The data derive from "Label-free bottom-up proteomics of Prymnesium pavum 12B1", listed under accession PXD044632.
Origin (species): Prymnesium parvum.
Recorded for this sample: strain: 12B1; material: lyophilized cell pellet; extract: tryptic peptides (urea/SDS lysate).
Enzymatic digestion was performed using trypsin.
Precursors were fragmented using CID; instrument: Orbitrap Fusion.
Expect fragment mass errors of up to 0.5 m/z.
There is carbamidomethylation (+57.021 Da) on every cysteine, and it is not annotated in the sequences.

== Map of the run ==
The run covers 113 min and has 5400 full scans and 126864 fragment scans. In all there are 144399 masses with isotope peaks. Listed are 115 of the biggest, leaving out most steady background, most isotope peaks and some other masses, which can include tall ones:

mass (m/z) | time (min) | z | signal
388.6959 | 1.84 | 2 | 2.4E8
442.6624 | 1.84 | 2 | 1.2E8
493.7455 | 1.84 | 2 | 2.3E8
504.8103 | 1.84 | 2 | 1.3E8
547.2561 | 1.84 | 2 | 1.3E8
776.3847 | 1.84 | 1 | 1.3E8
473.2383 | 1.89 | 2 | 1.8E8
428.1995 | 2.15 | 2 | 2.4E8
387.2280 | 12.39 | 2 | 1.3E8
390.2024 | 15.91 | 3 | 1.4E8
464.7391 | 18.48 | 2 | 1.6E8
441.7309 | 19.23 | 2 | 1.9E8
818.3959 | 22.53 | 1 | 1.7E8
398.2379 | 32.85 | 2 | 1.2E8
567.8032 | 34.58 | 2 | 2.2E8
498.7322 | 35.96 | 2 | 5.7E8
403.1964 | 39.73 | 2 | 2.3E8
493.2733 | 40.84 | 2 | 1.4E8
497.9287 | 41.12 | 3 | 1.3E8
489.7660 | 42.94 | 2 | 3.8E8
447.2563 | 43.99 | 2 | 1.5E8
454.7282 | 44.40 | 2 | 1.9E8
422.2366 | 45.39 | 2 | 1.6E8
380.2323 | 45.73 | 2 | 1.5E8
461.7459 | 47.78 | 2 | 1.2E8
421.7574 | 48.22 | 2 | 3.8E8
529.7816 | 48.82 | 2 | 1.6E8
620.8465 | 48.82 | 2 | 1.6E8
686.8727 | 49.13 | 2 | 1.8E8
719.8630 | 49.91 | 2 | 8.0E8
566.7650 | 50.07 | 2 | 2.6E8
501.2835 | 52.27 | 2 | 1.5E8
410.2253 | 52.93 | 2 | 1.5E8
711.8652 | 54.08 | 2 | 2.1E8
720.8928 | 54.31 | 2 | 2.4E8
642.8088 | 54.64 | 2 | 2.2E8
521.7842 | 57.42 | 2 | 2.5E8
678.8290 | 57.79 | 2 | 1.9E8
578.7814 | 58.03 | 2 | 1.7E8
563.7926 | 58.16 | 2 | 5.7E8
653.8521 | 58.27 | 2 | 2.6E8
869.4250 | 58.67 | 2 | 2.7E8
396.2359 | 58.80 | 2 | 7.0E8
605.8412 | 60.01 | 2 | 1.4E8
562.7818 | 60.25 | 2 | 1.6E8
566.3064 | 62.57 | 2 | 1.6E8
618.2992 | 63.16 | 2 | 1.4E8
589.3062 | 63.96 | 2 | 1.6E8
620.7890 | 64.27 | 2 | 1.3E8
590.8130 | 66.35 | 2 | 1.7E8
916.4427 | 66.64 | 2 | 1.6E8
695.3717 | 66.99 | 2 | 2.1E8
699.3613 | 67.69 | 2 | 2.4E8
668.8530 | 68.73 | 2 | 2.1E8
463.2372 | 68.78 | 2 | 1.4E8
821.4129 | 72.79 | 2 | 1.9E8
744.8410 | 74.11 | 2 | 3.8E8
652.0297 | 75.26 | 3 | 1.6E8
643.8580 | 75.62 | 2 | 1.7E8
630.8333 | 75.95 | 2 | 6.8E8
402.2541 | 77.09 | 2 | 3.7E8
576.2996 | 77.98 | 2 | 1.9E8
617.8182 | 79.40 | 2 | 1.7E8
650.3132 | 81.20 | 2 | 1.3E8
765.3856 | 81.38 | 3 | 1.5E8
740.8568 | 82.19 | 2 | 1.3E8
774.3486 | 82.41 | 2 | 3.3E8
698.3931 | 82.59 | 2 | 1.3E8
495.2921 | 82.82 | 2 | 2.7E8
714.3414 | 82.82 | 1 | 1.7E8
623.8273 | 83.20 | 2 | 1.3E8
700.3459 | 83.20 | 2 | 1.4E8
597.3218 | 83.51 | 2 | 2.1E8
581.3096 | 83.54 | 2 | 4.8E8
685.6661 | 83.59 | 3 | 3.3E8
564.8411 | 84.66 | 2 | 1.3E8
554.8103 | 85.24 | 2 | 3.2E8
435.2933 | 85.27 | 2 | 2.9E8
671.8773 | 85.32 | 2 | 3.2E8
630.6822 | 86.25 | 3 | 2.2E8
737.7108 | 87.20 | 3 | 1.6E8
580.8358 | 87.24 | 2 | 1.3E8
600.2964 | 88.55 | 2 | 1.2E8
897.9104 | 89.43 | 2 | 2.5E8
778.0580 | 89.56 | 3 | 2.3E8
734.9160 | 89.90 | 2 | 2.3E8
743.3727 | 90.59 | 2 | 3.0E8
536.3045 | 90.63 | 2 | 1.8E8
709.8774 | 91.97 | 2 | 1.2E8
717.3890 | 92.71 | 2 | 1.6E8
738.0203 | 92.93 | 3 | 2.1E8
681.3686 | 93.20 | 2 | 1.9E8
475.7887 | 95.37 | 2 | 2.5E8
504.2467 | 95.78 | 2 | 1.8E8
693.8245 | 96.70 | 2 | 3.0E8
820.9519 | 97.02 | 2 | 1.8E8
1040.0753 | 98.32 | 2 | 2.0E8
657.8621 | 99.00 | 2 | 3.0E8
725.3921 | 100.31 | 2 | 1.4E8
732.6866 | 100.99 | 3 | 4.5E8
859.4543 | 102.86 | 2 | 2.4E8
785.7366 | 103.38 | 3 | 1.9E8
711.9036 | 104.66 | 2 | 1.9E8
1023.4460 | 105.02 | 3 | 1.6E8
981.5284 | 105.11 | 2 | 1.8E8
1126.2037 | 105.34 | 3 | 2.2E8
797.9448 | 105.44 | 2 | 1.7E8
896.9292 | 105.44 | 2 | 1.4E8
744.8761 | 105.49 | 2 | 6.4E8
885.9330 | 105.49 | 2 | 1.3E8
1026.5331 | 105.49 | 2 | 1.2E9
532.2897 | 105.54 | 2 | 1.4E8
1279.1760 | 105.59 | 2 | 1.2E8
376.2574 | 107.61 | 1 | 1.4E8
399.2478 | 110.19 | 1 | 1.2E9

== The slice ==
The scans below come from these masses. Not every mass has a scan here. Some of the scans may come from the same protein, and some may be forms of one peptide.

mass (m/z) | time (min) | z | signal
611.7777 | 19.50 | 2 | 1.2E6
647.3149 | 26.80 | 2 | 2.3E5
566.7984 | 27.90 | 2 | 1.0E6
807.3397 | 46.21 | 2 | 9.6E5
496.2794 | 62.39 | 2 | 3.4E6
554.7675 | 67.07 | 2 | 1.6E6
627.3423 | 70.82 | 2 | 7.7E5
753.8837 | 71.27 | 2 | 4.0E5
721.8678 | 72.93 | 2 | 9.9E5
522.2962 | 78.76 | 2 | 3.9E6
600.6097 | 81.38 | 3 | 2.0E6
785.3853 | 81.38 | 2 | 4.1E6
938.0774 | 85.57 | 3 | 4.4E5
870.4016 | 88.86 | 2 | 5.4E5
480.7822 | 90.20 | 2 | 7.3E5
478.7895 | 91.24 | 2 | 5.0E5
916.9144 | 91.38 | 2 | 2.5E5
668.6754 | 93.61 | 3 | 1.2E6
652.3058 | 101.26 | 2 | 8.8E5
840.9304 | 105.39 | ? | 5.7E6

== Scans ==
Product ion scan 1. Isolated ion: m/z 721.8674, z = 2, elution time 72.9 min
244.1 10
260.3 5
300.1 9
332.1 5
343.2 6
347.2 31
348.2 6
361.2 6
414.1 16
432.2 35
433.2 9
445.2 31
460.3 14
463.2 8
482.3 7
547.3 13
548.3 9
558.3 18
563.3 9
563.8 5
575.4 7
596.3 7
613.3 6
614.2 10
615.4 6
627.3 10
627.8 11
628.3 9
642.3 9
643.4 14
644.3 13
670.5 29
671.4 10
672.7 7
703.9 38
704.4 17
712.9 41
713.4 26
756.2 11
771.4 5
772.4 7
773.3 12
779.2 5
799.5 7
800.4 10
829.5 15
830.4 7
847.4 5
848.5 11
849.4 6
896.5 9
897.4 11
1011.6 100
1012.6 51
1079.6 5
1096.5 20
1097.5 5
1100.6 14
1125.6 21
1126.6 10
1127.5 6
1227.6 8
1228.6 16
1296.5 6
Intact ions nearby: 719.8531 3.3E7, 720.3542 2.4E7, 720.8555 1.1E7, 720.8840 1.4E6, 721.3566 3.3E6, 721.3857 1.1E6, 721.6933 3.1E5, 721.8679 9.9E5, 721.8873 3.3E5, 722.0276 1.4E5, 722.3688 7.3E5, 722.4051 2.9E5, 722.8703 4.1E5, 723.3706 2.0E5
Annotated peaks: 260.3: y2 | 300.1: b3-H2O | 347.2: y3 | 414.1: b4-H2O | 432.2: b4 | 433.2: b4 13C | 460.3: y4 | 563.3: y10²⁺ | 627.3: b6-NH3 | 627.8: y11²⁺ | 644.3: b6 | 670.5: y6 | 671.4: y6 13C | 712.9: p-H2O²⁺ | 756.2: b7-NH3 | 773.3: b7 | 799.5: y7 | 896.5: y8-H2O | 897.4: y8-NH3 | 1011.6: y9 | 1012.6: y9 13C | 1079.6: b10-NH3 | 1096.5: b10 | 1097.5: b10 13C | 1125.6: y10 | 1126.6: y10 13C | 1296.5: b12
Interpretation: STENPDEPIISLK
Est. probability: 0.99

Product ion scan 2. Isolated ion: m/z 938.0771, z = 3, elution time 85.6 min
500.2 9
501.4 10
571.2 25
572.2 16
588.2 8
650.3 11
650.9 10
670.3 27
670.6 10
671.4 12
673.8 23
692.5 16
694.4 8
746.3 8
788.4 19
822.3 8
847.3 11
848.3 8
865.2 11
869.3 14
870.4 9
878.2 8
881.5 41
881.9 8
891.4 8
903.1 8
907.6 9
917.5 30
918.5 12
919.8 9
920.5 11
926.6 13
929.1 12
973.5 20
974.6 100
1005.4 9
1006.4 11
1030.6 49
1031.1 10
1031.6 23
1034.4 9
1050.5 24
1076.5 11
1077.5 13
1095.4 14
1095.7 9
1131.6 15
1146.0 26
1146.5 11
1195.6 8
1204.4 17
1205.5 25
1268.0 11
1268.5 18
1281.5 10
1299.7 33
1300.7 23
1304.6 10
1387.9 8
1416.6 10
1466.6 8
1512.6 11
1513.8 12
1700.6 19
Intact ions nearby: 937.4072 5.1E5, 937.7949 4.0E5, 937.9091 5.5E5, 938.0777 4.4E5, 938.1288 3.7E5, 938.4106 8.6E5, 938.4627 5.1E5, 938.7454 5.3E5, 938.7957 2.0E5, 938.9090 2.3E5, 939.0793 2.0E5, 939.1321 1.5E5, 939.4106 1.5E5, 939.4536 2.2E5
Annotated peaks: 588.2: y15³⁺ | 650.3: y16³⁺ | 673.8: y12²⁺ | 788.4: y14²⁺ | 822.3: y7-NH3 | 847.3: b7-H2O | 865.2: b7 | 881.5: y15²⁺ | 974.6: y16²⁺ | 1030.6: y17²⁺ | 1034.4: b8-NH3 | 1050.5: y9 | 1095.4: y18²⁺ | 1146.0: y19²⁺ | 1268.5: y21²⁺ | 1466.6: b11
Interpretation: YNDETEIWWNDPAKPNNAPCYSK
Est. probability: 0.90

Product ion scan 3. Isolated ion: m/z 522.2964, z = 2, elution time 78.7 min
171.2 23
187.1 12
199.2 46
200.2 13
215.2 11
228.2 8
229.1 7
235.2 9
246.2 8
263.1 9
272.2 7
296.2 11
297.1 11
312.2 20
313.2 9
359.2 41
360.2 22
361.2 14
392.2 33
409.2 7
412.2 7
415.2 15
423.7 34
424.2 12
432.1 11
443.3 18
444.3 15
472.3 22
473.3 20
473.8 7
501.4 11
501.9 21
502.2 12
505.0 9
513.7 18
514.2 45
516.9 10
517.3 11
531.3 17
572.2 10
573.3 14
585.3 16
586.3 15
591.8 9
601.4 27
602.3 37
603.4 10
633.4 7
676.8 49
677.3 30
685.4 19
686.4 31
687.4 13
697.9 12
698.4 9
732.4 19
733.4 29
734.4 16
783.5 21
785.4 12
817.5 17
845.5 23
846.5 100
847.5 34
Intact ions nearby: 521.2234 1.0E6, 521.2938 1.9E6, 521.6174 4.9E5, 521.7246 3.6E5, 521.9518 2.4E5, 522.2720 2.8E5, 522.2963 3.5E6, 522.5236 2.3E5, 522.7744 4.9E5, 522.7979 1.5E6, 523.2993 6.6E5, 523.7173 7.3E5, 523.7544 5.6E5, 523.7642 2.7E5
Annotated peaks: 171.2: a2 | 199.2: b2 | 312.2: b3 | 359.2: y3 | 423.7: y7²⁺ | 443.3: b4 | 472.3: y4 | 601.4: y5 | 685.4: b6 | 732.4: y6 | 845.5: y7
Interpretation: VVLMELPSR
Est. probability: 0.99

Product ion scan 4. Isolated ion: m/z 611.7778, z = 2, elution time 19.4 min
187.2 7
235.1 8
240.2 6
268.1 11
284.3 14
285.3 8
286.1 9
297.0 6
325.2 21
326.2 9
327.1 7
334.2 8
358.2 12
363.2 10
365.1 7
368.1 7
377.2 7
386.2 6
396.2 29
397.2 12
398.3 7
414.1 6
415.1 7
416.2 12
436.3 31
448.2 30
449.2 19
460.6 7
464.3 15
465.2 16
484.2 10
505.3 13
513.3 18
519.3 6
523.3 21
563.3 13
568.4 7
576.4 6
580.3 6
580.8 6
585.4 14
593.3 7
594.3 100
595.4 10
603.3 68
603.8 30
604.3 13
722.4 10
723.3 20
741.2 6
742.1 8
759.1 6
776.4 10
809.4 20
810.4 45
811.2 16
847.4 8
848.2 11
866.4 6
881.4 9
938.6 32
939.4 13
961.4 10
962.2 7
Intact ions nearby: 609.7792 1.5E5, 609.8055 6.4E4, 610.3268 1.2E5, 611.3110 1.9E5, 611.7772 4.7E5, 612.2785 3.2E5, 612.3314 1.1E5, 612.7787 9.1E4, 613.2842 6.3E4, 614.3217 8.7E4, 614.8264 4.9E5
Annotated peaks: 187.2: b2 | 268.1: b3-H2O | 286.1: b3 | 325.2: b4-H2O | 363.2: y3 | 386.2: a5 | 396.2: b5-H2O | 414.1: b5 | 464.3: y4 | 593.3: y5 | 722.4: y6 | 741.2: b8-H2O | 809.4: y7
Interpretation: EGVGASEETSTR
Est. probability: 0.99

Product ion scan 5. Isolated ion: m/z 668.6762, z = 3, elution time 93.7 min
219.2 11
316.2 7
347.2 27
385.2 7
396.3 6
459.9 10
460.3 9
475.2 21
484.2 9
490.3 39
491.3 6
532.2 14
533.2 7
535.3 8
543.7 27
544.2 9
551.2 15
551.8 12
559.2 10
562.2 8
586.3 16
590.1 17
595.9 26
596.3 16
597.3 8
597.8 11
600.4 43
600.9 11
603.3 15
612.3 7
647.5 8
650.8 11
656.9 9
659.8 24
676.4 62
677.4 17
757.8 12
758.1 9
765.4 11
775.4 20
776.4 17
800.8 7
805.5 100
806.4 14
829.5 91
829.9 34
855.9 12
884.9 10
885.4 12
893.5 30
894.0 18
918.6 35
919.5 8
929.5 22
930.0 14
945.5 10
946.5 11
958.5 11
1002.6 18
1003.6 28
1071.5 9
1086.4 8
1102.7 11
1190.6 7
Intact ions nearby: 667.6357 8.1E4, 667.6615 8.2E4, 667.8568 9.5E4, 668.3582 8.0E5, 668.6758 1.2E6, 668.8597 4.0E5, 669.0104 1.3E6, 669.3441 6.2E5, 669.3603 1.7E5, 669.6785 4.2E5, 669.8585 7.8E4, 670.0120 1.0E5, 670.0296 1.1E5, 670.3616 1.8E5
Annotated peaks: 219.2: b2 | 347.2: b3 | 459.9: y7²⁺ | 475.2: b5 | 490.3: y4 | 491.3: y4 13C | 543.7: b10²⁺ | 586.3: b6-NH3 | 596.3: y15³⁺ | 600.4: b11²⁺ | 603.3: b6 | 676.4: y5 | 677.4: y5 13C | 757.8: b13²⁺ | 765.4: y12²⁺ | 800.8: y13²⁺ | 805.5: y6 | 829.9: y14²⁺ | 855.9: b15²⁺ | 893.5: y15²⁺ | 918.6: y7 | 919.5: y7 13C | 929.5: b16²⁺ | 958.5: b9 | 1086.4: b10
Interpretation: AFQGAKPEEQLEWPVFK
Est. probability: 0.99

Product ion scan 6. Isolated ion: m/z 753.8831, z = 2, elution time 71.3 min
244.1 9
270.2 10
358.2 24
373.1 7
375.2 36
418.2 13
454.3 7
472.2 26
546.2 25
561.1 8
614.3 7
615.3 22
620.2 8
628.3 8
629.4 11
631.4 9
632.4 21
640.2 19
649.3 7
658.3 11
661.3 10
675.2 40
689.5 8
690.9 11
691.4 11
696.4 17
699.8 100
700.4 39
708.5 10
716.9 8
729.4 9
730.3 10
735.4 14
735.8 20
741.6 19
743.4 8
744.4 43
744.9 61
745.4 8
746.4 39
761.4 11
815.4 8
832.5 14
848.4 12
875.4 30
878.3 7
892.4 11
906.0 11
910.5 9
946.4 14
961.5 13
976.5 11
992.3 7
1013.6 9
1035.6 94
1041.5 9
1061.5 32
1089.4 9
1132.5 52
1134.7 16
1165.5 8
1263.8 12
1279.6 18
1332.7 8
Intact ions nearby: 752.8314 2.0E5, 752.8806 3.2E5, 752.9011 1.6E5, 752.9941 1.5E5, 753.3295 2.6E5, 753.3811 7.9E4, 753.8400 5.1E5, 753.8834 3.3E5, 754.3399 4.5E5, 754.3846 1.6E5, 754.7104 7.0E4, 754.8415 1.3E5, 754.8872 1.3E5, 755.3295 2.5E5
Annotated peaks: 244.1: b2 | 373.1: b3 | 454.3: b4-H2O | 472.2: b4 | 632.4: y11²⁺ | 696.4: y6 | 744.9: p-H2O²⁺ | 892.4: b8-H2O | 910.5: b8 | 1035.6: y9 | 1134.7: y10 | 1263.8: y11 | 1332.7: a12
Interpretation: DKEVPIEVSEFSK
Est. probability: 0.70

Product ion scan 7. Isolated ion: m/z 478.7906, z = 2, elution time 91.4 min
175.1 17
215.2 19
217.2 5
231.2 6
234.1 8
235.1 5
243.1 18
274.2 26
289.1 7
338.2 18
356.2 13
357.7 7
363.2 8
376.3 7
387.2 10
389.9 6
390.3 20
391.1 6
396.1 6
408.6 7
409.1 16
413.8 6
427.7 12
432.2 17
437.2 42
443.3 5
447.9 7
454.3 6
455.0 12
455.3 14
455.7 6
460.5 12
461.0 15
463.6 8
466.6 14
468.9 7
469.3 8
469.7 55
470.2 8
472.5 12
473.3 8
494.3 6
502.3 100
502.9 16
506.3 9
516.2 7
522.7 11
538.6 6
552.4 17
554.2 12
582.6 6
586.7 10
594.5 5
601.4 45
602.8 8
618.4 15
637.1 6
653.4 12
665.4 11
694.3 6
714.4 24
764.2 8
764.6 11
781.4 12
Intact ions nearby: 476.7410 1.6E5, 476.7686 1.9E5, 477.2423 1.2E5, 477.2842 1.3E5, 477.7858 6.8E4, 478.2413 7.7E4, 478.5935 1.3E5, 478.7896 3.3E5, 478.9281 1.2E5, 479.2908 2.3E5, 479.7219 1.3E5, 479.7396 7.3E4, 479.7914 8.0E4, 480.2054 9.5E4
Annotated peaks: 175.1: y1 | 215.2: a2 | 243.1: b2 | 274.2: y2 | 338.2: b3-H2O | 356.2: b3 | 357.7: y6²⁺ | 387.2: y3 | 437.2: b4-H2O | 455.3: b4 | 469.7: p-H2O²⁺ | 502.3: y4 | 552.4: b5-H2O | 601.4: y5 | 665.4: b6-H2O | 714.4: y6
Interpretation: ELLVDLVR
Est. probability: 0.99

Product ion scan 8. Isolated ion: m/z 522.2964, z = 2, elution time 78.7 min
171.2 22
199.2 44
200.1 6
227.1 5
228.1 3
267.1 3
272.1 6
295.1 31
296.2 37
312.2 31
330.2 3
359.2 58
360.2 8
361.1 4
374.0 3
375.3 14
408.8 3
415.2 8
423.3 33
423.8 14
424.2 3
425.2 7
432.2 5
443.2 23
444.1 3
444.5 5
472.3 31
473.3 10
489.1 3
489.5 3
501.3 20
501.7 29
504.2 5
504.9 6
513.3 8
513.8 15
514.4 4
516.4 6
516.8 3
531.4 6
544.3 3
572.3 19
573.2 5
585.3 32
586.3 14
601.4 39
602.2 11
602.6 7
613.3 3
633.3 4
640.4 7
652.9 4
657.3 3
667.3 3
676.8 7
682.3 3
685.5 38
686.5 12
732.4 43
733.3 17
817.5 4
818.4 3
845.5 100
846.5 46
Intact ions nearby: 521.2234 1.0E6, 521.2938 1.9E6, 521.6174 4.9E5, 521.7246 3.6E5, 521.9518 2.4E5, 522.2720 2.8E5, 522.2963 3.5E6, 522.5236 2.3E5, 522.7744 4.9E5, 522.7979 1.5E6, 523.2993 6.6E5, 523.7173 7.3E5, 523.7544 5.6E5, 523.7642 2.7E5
The same precursor as scan 3 and at about the same time. The peaks in common include scan 3's b4, b6, y3, y4, y5, y6, y7 and y7²⁺.
Annotated peaks: 171.2: a2 | 199.2: b2 | 312.2: b3 | 359.2: y3 | 360.2: y3 13C | 415.2: a4 | 423.3: y7²⁺ | 425.2: b4-H2O | 443.2: b4 | 444.1: b4 13C | 472.3: y4 | 473.3: y4 13C | 513.3: p-H2O²⁺ | 572.3: b5 | 573.2: b5 13C | 601.4: y5 | 602.2: y5 13C | 685.5: b6 | 686.5: b6 13C | 732.4: y6 | 733.3: y6 13C | 845.5: y7 | 846.5: y7 13C
Interpretation: VVLMELPSR
Est. probability: 0.99

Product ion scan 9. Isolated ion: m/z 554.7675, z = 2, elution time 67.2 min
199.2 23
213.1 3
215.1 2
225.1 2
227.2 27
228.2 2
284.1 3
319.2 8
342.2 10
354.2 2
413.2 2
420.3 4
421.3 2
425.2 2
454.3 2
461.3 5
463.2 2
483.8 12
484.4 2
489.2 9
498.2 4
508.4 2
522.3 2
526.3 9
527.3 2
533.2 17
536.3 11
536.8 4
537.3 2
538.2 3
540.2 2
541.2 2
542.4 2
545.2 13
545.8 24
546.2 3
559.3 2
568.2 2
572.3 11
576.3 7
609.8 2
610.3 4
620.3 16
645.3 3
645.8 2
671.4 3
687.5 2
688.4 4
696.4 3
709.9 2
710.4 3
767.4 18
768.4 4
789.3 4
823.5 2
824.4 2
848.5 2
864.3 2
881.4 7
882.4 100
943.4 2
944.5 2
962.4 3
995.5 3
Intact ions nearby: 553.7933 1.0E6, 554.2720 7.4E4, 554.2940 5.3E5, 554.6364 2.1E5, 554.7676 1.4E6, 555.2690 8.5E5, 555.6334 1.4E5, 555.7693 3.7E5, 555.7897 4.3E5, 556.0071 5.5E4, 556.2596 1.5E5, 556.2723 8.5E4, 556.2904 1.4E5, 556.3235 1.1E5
Annotated peaks: 199.2: a2 | 227.2: b2 | 342.2: b3 | 489.2: b4 | 498.2: y8²⁺ | 533.2: y4 | 545.8: p-H2O²⁺ | 576.3: b5 | 620.3: y5 | 645.3: a6 | 767.4: y6 | 768.4: y6 13C | 864.3: y7-H2O | 882.4: y7 | 962.4: b8 | 995.5: y8
Interpretation: LIDFSPCEK
Est. probability: 0.99

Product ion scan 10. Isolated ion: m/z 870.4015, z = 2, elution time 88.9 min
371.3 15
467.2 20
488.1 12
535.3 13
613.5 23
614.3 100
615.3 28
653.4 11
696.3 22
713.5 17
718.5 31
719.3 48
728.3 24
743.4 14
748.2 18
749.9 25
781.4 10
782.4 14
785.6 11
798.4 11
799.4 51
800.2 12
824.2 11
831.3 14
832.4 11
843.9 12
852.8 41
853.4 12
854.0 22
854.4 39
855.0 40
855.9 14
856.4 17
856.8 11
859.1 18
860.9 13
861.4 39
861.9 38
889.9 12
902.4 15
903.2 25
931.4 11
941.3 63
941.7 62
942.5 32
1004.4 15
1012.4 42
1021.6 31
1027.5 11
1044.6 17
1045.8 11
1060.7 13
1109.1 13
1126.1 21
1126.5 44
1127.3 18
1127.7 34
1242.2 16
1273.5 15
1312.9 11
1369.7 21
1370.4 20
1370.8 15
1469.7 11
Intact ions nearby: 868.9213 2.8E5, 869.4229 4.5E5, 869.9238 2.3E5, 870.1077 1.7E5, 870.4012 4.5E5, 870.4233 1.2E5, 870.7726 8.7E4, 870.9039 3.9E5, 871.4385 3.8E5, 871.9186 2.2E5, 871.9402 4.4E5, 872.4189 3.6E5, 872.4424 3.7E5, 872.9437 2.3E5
Annotated peaks: 467.2: y3 | 614.3: y4 | 615.3: y4 13C | 696.3: y5-NH3 | 713.5: y5 | 728.3: b7 | 749.9: y12²⁺ | 781.4: b8-H2O | 782.4: b8-NH3 | 785.6: y13²⁺ | 799.4: b8 | 861.4: p-H2O²⁺ | 941.3: y7 | 1012.4: y8 | 1027.5: b10 | 1126.5: b11 | 1273.5: b12 | 1370.4: y11
Interpretation: GLAQQDDAPMVFEYR
Est. probability: 0.99

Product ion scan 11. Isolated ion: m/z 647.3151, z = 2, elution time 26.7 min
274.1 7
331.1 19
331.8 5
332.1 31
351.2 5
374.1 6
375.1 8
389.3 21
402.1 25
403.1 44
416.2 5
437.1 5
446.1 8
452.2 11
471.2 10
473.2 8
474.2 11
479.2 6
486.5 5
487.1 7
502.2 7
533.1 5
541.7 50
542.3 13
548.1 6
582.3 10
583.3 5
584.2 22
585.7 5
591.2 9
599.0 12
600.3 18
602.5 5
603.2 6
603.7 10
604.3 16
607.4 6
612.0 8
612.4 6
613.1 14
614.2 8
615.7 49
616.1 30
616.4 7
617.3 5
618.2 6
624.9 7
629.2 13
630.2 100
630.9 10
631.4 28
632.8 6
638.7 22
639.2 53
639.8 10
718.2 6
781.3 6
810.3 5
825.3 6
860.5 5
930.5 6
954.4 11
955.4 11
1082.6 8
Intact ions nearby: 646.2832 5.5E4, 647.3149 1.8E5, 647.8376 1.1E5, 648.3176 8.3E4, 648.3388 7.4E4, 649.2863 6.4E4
Annotated peaks: -
Interpretation: not identified

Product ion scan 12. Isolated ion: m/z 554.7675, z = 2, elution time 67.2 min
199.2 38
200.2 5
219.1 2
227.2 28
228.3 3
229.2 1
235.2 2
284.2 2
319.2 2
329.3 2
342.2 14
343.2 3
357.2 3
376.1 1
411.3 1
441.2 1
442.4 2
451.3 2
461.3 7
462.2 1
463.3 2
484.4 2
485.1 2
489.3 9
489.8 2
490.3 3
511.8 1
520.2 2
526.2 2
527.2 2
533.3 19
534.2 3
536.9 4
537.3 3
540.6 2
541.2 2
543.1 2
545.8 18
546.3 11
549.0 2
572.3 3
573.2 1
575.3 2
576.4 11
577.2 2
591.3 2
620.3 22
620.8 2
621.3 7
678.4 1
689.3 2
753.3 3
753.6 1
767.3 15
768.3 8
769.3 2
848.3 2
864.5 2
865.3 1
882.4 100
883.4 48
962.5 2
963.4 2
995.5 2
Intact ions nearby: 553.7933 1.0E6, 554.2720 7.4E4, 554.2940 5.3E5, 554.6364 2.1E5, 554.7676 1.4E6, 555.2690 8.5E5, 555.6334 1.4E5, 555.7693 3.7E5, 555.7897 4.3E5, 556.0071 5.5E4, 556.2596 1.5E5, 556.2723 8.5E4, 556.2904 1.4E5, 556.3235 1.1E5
Same precursor as scan 9 and at about the same time. The peaks in common include scan 9's b3, b4, b5, y4, y5, y6, y7 and y8.
Annotated peaks: 199.2: a2 | 227.2: b2 | 342.2: b3 | 461.3: a4 | 489.3: b4 | 533.3: y4 | 534.2: y4 13C | 545.8: p-H2O²⁺ | 576.4: b5 | 577.2: b5 13C | 620.3: y5 | 767.3: y6 | 768.3: y6 13C | 864.5: y7-H2O | 865.3: y7-H2O 13C | 882.4: y7 | 883.4: y7 13C | 995.5: y8
Interpretation: LIDFSPCEK
Est. probability: 0.99

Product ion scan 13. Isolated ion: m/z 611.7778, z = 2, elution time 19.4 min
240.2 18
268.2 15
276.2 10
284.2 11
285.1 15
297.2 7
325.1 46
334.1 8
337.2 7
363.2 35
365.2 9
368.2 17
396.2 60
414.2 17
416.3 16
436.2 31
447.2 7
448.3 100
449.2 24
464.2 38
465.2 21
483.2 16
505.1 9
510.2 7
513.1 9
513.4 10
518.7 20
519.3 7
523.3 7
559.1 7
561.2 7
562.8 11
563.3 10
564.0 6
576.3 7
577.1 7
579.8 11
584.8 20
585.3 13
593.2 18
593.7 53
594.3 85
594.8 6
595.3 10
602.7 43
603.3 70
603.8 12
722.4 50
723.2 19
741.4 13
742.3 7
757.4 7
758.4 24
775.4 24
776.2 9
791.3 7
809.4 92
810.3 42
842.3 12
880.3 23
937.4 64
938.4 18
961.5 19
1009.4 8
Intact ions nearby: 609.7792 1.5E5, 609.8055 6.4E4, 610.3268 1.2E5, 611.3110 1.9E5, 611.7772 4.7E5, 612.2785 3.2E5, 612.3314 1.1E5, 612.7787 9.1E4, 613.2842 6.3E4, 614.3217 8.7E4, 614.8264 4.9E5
Same precursor as scan 4 and at about the same time. Recurring here: that scan's b5, y3, y4, y5, y6 and y7.
Annotated peaks: 268.2: b3-H2O | 276.2: y2 | 325.1: b4-H2O | 363.2: y3 | 396.2: b5-H2O | 414.2: b5 | 447.2: y4-NH3 | 464.2: y4 | 483.2: b6-H2O | 518.7: y10²⁺ | 576.3: y5-NH3 | 593.2: y5 | 603.3: p-H2O²⁺ | 722.4: y6 | 723.2: y6 13C | 741.4: b8-H2O | 742.3: b8-H2O 13C | 791.3: y7-H2O | 809.4: y7 | 810.3: y7 13C | 842.3: b9-H2O | 880.3: y8 | 937.4: y9 | 938.4: y9 13C
Interpretation: EGVGASEETSTR
Est. probability: 0.99

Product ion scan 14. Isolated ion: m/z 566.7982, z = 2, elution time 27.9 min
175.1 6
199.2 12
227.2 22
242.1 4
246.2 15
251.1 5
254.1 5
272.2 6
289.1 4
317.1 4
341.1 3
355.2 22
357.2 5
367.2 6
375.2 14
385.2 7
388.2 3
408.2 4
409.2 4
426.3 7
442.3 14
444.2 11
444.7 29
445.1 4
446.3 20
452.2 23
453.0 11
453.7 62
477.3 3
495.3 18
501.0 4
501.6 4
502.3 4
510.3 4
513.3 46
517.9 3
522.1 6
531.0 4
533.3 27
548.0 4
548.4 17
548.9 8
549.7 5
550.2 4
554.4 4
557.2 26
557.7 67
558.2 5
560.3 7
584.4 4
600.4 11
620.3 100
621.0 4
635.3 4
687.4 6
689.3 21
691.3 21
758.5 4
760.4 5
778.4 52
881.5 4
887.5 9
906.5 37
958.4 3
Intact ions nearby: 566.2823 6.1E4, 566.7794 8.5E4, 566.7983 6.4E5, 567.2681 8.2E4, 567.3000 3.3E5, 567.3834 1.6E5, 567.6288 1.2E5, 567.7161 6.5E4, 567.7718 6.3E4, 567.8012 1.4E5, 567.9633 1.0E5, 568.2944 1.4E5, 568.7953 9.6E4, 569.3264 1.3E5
Annotated peaks: 175.1: y1 | 199.2: a2 | 227.2: b2 | 246.2: y2 | 355.2: b3 | 357.2: y3-H2O | 375.2: y3 | 442.3: b4 | 444.7: y9-H2O²⁺ | 446.3: y4 | 453.7: y9²⁺ | 495.3: b5-H2O | 510.3: y10²⁺ | 513.3: b5 | 533.3: y5 | 557.7: p-H2O²⁺ | 600.4: b6 | 620.3: y6 | 687.4: b7 | 691.3: y7 | 758.5: b8 | 760.4: y8-H2O | 778.4: y8 | 887.5: b9 | 906.5: y9 | 958.4: b10
Interpretation: LLQSASSAEAR
Est. probability: 0.99

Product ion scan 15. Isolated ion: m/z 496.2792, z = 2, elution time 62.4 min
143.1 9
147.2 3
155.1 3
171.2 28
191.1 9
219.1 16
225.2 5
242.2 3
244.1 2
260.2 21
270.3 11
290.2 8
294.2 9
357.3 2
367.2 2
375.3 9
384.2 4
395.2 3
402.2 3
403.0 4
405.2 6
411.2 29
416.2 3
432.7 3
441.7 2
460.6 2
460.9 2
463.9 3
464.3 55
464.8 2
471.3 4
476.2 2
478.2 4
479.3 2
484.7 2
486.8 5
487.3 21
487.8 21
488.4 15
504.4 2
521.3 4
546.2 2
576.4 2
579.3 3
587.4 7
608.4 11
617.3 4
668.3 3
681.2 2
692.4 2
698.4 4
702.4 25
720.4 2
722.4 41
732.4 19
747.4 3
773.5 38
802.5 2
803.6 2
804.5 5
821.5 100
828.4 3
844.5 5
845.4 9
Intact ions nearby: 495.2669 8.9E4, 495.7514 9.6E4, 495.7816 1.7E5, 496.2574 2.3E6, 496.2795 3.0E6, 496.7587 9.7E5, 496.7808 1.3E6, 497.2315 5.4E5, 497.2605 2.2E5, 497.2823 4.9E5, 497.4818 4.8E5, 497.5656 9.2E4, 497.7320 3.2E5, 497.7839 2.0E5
Annotated peaks: 143.1: a2 | 147.2: y1 | 171.2: b2 | 242.2: a3 | 270.3: b3 | 294.2: y2 | 367.2: b4-NH3 | 384.2: b4 | 411.2: y7²⁺ | 471.3: b5 | 487.3: p-H2O²⁺ | 504.4: y4-NH3 | 521.3: y4 | 608.4: y5 | 698.4: b7 | 722.4: y6 | 804.5: y7-NH3 | 821.5: y7 | 828.4: b8-NH3 | 845.4: b8
Interpretation: AVVNSNLFK
Est. probability: 0.99

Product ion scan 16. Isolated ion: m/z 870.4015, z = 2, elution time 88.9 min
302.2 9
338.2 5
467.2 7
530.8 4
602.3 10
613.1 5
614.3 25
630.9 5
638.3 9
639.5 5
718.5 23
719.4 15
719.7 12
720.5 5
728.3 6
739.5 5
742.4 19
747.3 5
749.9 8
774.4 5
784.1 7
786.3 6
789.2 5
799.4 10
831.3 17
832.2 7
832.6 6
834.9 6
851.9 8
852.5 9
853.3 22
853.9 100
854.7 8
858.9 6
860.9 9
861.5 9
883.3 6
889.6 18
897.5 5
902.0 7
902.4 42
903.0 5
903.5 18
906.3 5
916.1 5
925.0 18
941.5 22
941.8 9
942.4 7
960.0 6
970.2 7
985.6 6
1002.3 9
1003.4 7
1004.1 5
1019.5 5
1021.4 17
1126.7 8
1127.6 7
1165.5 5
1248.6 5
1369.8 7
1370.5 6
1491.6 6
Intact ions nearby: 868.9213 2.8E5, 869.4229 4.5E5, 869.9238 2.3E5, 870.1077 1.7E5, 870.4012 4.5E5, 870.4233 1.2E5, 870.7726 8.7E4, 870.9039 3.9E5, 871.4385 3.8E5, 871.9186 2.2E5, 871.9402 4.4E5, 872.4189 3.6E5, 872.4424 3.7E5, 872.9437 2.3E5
Same precursor as scan 10 and at about the same time. Recurring here: scan 10's b7, b8, y3, y4, y7, y11 and y12²⁺.
Annotated peaks: 338.2: y2 | 467.2: y3 | 614.3: y4 | 728.3: b7 | 749.9: y12²⁺ | 799.4: b8 | 861.5: p-H2O²⁺ | 941.5: y7 | 1370.5: y11
Interpretation: GLAQQDDAPMVFEYR
Est. probability: 0.90

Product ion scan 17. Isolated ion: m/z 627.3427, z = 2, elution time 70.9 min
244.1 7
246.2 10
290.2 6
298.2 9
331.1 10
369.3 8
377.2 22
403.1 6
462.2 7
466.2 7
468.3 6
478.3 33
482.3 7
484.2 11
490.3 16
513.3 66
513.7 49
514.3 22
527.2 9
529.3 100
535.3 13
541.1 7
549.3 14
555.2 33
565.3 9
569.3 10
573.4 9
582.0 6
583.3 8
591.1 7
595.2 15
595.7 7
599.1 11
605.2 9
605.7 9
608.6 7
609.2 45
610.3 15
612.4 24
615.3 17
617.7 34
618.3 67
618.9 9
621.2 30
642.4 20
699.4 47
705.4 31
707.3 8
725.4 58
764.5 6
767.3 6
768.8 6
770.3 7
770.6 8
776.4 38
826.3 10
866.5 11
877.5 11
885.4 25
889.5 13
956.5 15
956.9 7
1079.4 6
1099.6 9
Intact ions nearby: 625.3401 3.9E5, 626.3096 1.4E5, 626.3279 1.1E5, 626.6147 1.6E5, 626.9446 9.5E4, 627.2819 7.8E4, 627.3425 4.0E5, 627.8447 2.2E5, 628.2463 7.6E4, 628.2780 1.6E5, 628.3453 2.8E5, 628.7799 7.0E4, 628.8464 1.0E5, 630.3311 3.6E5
Annotated peaks: 246.2: y2 | 298.2: b3 | 369.3: b4 | 466.2: b5-H2O | 484.2: b5 | 529.3: y5 | 535.3: y11²⁺ | 555.2: b6 | 612.4: b7 | 618.3: p-H2O²⁺ | 642.4: y6 | 699.4: y7 | 707.3: b8-H2O | 725.4: b8 | 770.6: y8 | 885.4: y9 | 956.5: y10
Interpretation: AILADAGLPADAR
Est. probability: 0.99

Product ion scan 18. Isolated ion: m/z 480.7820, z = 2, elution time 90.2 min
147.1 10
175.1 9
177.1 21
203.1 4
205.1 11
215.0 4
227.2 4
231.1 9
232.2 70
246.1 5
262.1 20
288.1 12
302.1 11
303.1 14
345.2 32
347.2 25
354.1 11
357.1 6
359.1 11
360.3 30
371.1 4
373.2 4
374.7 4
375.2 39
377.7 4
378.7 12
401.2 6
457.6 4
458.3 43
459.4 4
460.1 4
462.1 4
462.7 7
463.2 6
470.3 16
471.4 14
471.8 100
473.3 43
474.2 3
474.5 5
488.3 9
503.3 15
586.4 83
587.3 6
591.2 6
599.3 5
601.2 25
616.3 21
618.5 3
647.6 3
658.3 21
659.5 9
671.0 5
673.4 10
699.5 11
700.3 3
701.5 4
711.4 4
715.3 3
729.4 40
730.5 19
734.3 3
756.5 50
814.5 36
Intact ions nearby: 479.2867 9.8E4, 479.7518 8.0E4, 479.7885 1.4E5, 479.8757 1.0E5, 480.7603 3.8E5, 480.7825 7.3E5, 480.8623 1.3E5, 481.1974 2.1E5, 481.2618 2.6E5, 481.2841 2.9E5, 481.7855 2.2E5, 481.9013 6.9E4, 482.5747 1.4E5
Annotated peaks: 175.1: y1 | 177.1: a2 | 205.1: b2 | 232.2: y2 | 262.1: b3 | 345.2: y3 | 347.2: a4 | 357.1: b4-H2O | 375.2: b4 | 378.7: y7²⁺ | 458.3: y4 | 459.4: y4 13C | 471.8: p-H2O²⁺ | 503.3: b5 | 586.4: y5 | 587.3: y5 13C | 599.3: b6-NH3 | 616.3: b6 | 699.5: y6 | 700.3: y6 13C | 711.4: b7-H2O | 729.4: b7 | 730.5: b7 13C | 756.5: y7
Interpretation: GFGLQLIGR
Est. probability: 0.99

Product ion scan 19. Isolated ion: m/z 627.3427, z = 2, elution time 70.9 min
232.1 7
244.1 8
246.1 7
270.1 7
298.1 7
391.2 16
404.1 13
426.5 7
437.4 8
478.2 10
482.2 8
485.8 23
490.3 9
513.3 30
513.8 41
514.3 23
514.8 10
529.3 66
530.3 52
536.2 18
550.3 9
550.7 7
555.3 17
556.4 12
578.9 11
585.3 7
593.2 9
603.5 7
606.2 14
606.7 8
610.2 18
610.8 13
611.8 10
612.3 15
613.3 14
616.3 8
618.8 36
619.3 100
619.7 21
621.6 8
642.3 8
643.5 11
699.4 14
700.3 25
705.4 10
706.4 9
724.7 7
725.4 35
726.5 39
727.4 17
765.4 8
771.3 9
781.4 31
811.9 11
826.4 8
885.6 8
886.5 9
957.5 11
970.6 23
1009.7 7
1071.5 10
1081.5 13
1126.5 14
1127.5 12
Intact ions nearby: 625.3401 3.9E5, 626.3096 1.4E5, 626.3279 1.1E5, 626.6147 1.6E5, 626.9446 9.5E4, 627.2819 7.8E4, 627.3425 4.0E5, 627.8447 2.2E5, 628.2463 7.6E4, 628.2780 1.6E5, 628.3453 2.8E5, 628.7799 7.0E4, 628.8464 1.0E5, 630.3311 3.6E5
The same precursor as scan 17 and at about the same time. The peaks in common include that scan's b3, b6, b7, b8, y2, y5, y6 and y7.
Annotated peaks: 246.1: y2 | 270.1: a3 | 298.1: b3 | 529.3: y5 | 555.3: b6 | 612.3: b7 | 619.3: p-NH3²⁺ | 642.3: y6 | 699.4: y7 | 725.4: b8
Interpretation: AILADAGLPADAR
Est. probability: 0.99

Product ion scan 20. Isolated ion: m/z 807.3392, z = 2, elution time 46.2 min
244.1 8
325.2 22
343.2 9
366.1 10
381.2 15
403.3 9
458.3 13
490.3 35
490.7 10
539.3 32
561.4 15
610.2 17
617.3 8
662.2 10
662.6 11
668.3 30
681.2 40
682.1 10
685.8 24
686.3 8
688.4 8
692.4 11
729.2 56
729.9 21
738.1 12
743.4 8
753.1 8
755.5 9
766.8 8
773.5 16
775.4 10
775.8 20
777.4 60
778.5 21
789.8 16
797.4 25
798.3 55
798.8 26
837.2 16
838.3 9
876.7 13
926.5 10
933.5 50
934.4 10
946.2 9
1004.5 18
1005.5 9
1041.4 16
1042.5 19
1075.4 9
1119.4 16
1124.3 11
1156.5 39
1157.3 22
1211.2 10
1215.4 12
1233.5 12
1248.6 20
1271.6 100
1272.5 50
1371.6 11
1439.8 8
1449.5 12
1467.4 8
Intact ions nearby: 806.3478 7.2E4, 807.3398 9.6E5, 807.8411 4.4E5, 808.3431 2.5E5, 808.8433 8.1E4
Annotated peaks: 244.1: b3 | 325.2: b4-H2O | 343.2: b4 | 381.2: y3 | 458.3: b5 | 539.3: y5 | 617.3: b12²⁺ | 668.3: y6 | 685.8: y12²⁺ | 688.4: b7 | 729.2: y13²⁺ | 797.4: y7 | 798.3: p-H2O²⁺ | 926.5: y8 | 1041.4: y9 | 1075.4: b10 | 1156.5: y10 | 1157.3: y10 13C | 1215.4: b12-H2O | 1233.5: b12 | 1271.6: y11 | 1272.5: y11 13C
Interpretation: GVSVDDDEEEGTYAK
Est. probability: 0.99

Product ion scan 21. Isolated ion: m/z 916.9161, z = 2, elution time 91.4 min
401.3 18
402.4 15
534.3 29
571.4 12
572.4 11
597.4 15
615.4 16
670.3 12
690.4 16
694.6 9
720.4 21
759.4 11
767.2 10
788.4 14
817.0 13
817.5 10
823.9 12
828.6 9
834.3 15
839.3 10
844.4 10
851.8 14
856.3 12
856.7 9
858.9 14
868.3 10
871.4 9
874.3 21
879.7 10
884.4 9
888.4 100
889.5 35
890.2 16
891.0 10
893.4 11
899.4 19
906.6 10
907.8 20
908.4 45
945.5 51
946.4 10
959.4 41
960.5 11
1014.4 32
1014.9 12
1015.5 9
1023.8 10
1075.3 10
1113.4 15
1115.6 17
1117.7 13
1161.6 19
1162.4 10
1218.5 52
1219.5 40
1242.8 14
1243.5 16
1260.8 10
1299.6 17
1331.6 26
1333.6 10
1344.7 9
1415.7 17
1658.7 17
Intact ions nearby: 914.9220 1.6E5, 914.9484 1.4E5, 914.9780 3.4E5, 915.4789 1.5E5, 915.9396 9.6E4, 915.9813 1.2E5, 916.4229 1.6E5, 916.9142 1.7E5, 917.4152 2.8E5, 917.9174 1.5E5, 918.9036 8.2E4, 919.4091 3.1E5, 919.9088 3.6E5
Annotated peaks: 534.3: y4 | 597.4: b6-H2O | 615.4: b6 | 720.4: y5 | 759.4: b8 | 871.4: y7-NH3 | 888.4: y7 | 889.5: y7 13C | 945.5: b10 | 946.4: b10 13C | 959.4: y8 | 960.5: y8 13C | 1161.6: y10 | 1162.4: y10 13C | 1218.5: y11 | 1219.5: y11 13C | 1299.6: b13 | 1331.6: y12 | 1658.7: b16
Interpretation: SALTELGSDAPAWDDER
Est. probability: 0.99

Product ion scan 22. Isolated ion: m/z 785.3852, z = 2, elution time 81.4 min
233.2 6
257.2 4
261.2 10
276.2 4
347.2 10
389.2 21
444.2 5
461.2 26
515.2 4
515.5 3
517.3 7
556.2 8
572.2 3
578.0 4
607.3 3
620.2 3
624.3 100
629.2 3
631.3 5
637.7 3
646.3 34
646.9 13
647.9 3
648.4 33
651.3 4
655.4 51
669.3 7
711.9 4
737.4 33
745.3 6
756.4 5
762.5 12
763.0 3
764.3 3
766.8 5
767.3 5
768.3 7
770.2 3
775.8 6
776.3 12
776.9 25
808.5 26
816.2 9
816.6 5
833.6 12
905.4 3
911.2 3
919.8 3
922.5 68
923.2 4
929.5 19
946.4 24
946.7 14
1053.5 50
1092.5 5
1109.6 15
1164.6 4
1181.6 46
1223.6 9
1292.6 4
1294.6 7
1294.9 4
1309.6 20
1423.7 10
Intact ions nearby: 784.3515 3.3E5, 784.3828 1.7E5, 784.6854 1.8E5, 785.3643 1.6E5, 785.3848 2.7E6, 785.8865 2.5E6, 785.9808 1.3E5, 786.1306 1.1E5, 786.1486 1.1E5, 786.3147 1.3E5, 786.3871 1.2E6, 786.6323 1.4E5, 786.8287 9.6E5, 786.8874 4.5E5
Annotated peaks: 233.2: a2 | 261.2: b2 | 276.2: y2 | 347.2: y3 | 389.2: b3 | 444.2: y4-NH3 | 461.2: y4 | 517.3: b4 | 607.3: y5-NH3 | 624.3: y5 | 631.3: b5-NH3 | 646.3: y11-H2O²⁺ | 648.4: b5 | 655.4: y11²⁺ | 711.9: y12²⁺ | 737.4: y6 | 745.3: b6-NH3 | 762.5: b6 | 776.3: p-H2O²⁺ | 808.5: y7 | 833.6: b7 | 905.4: y8-NH3 | 922.5: y8 | 929.5: b8-NH3 | 946.4: b8 | 1053.5: y9 | 1092.5: b9-NH3 | 1109.6: b9 | 1164.6: y10-NH3 | 1181.6: y10 | 1223.6: b10 | 1292.6: y11-NH3 | 1294.6: b11 | 1309.6: y11 | 1423.7: b12
Interpretation: FIQQMNAIYNAEK
Est. probability: 0.99

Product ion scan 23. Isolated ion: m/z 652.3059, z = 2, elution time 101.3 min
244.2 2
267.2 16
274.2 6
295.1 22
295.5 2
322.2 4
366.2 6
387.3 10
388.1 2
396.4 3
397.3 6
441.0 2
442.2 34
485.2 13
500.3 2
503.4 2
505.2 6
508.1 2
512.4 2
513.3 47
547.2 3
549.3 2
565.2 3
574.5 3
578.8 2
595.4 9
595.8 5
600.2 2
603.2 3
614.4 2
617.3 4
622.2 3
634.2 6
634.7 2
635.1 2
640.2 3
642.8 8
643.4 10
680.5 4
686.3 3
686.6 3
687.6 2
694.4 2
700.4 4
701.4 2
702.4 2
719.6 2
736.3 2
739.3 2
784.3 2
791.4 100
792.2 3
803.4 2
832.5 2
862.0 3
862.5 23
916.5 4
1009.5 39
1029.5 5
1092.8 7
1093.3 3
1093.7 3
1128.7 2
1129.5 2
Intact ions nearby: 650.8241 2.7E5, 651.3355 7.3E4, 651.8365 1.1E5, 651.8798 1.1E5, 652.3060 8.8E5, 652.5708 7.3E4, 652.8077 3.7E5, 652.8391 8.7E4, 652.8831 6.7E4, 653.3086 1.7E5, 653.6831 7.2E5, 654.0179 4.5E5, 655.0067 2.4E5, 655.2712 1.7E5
Annotated peaks: 267.2: a2 | 295.1: b2 | 322.2: y2 | 387.3: y7-H2O²⁺ | 396.4: y7²⁺ | 442.2: b3 | 485.2: a4 | 513.3: b4 | 547.2: y5-H2O | 565.2: y5 | 643.4: p-H2O²⁺ | 694.4: y6 | 739.3: b6 | 791.4: y7 | 792.2: y7 13C | 862.5: y8 | 1009.5: y9
Interpretation: FFFAPEGDAFR
Est. probability: 0.99

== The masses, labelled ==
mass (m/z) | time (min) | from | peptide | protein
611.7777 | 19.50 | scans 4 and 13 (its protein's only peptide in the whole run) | EGVGASEETSTR | Protein kinase domain-containing protein (A0AB34JPQ0) (rests on one peptide)
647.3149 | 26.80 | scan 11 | not assigned | -
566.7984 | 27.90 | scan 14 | LLQSASSAEAR | Protein kinase domain-containing protein (A0AB34JYM4)
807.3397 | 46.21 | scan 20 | GVSVDDDEEEGTYAK | Protein-serine/threonine phosphatase (A0AB34JVR4)
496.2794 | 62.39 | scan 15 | AVVNSNLFK | Arginine biosynthesis bifunctional protein ArgJ, mitochondrial (A0AB34IKJ5)
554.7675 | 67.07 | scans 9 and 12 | LIDFSPCEK | Eukaryotic translation initiation factor 3 subunit B (A0AB34IWB1)
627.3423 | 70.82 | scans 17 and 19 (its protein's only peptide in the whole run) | AILADAGLPADAR | Uncharacterized protein (A0AB34IQF3) (rests on one peptide)
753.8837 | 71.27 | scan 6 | DKEVPIEVSEFSK (uncertain) | Eukaryotic translation initiation factor 3 subunit B (A0AB34IWB1), if the peptide is right
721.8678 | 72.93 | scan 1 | STENPDEPIISLK | Uncharacterized protein (A0AB34J6E4)
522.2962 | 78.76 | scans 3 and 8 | VVLMELPSR | Eukaryotic translation initiation factor 3 subunit B (A0AB34IWB1)
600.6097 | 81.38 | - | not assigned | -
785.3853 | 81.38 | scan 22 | FIQQMNAIYNAEK | Eukaryotic translation initiation factor 3 subunit B (A0AB34IWB1)
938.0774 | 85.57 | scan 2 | YNDETEIWWNDPAKPNNAPCYSK | Eukaryotic translation initiation factor 3 subunit B (A0AB34IWB1)
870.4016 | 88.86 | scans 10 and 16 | GLAQQDDAPMVFEYR | Protein-serine/threonine phosphatase (A0AB34JVR4)
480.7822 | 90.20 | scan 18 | GFGLQLIGR | Protein kinase domain-containing protein (A0AB34JYM4)
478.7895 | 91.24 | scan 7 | ELLVDLVR | PPM-type phosphatase domain-containing protein (A0AB34K596)
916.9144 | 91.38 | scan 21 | SALTELGSDAPAWDDER | PPM-type phosphatase domain-containing protein (A0AB34K596)
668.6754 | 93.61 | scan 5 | AFQGAKPEEQLEWPVFK | Eukaryotic translation initiation factor 3 subunit B (A0AB34IWB1)
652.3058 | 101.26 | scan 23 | FFFAPEGDAFR | Protein kinase domain-containing protein (A0AB34JYM4)
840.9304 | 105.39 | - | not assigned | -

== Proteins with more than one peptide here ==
- Scans 2, 3, 5, 8, 9, 12 and 22: 5 peptides of Eukaryotic translation initiation factor 3 subunit B (AB1Y20_008112, A0AB34IWB1). These scans cover residues 158-180, 226-234, 262-278, 345-353 and 618-630 of its 677 residues. Scan 6 may belong here too.
- Scans 7 and 21: 2 peptides of PPM-type phosphatase domain-containing protein (AB1Y20_009701, A0AB34K596). These scans cover residues 174-181 and 206-222 of its 400 residues.
- Scans 10, 16 and 20: 2 peptides of Protein-serine/threonine phosphatase (AB1Y20_019914, A0AB34JVR4). These scans cover residues 321-335 and 487-501 of its 737 residues.
- Scans 14, 18 and 23: 3 peptides of Protein kinase domain-containing protein (AB1Y20_014837, A0AB34JYM4). These scans cover residues 656-666, 768-778 and 797-805 of its 825 residues.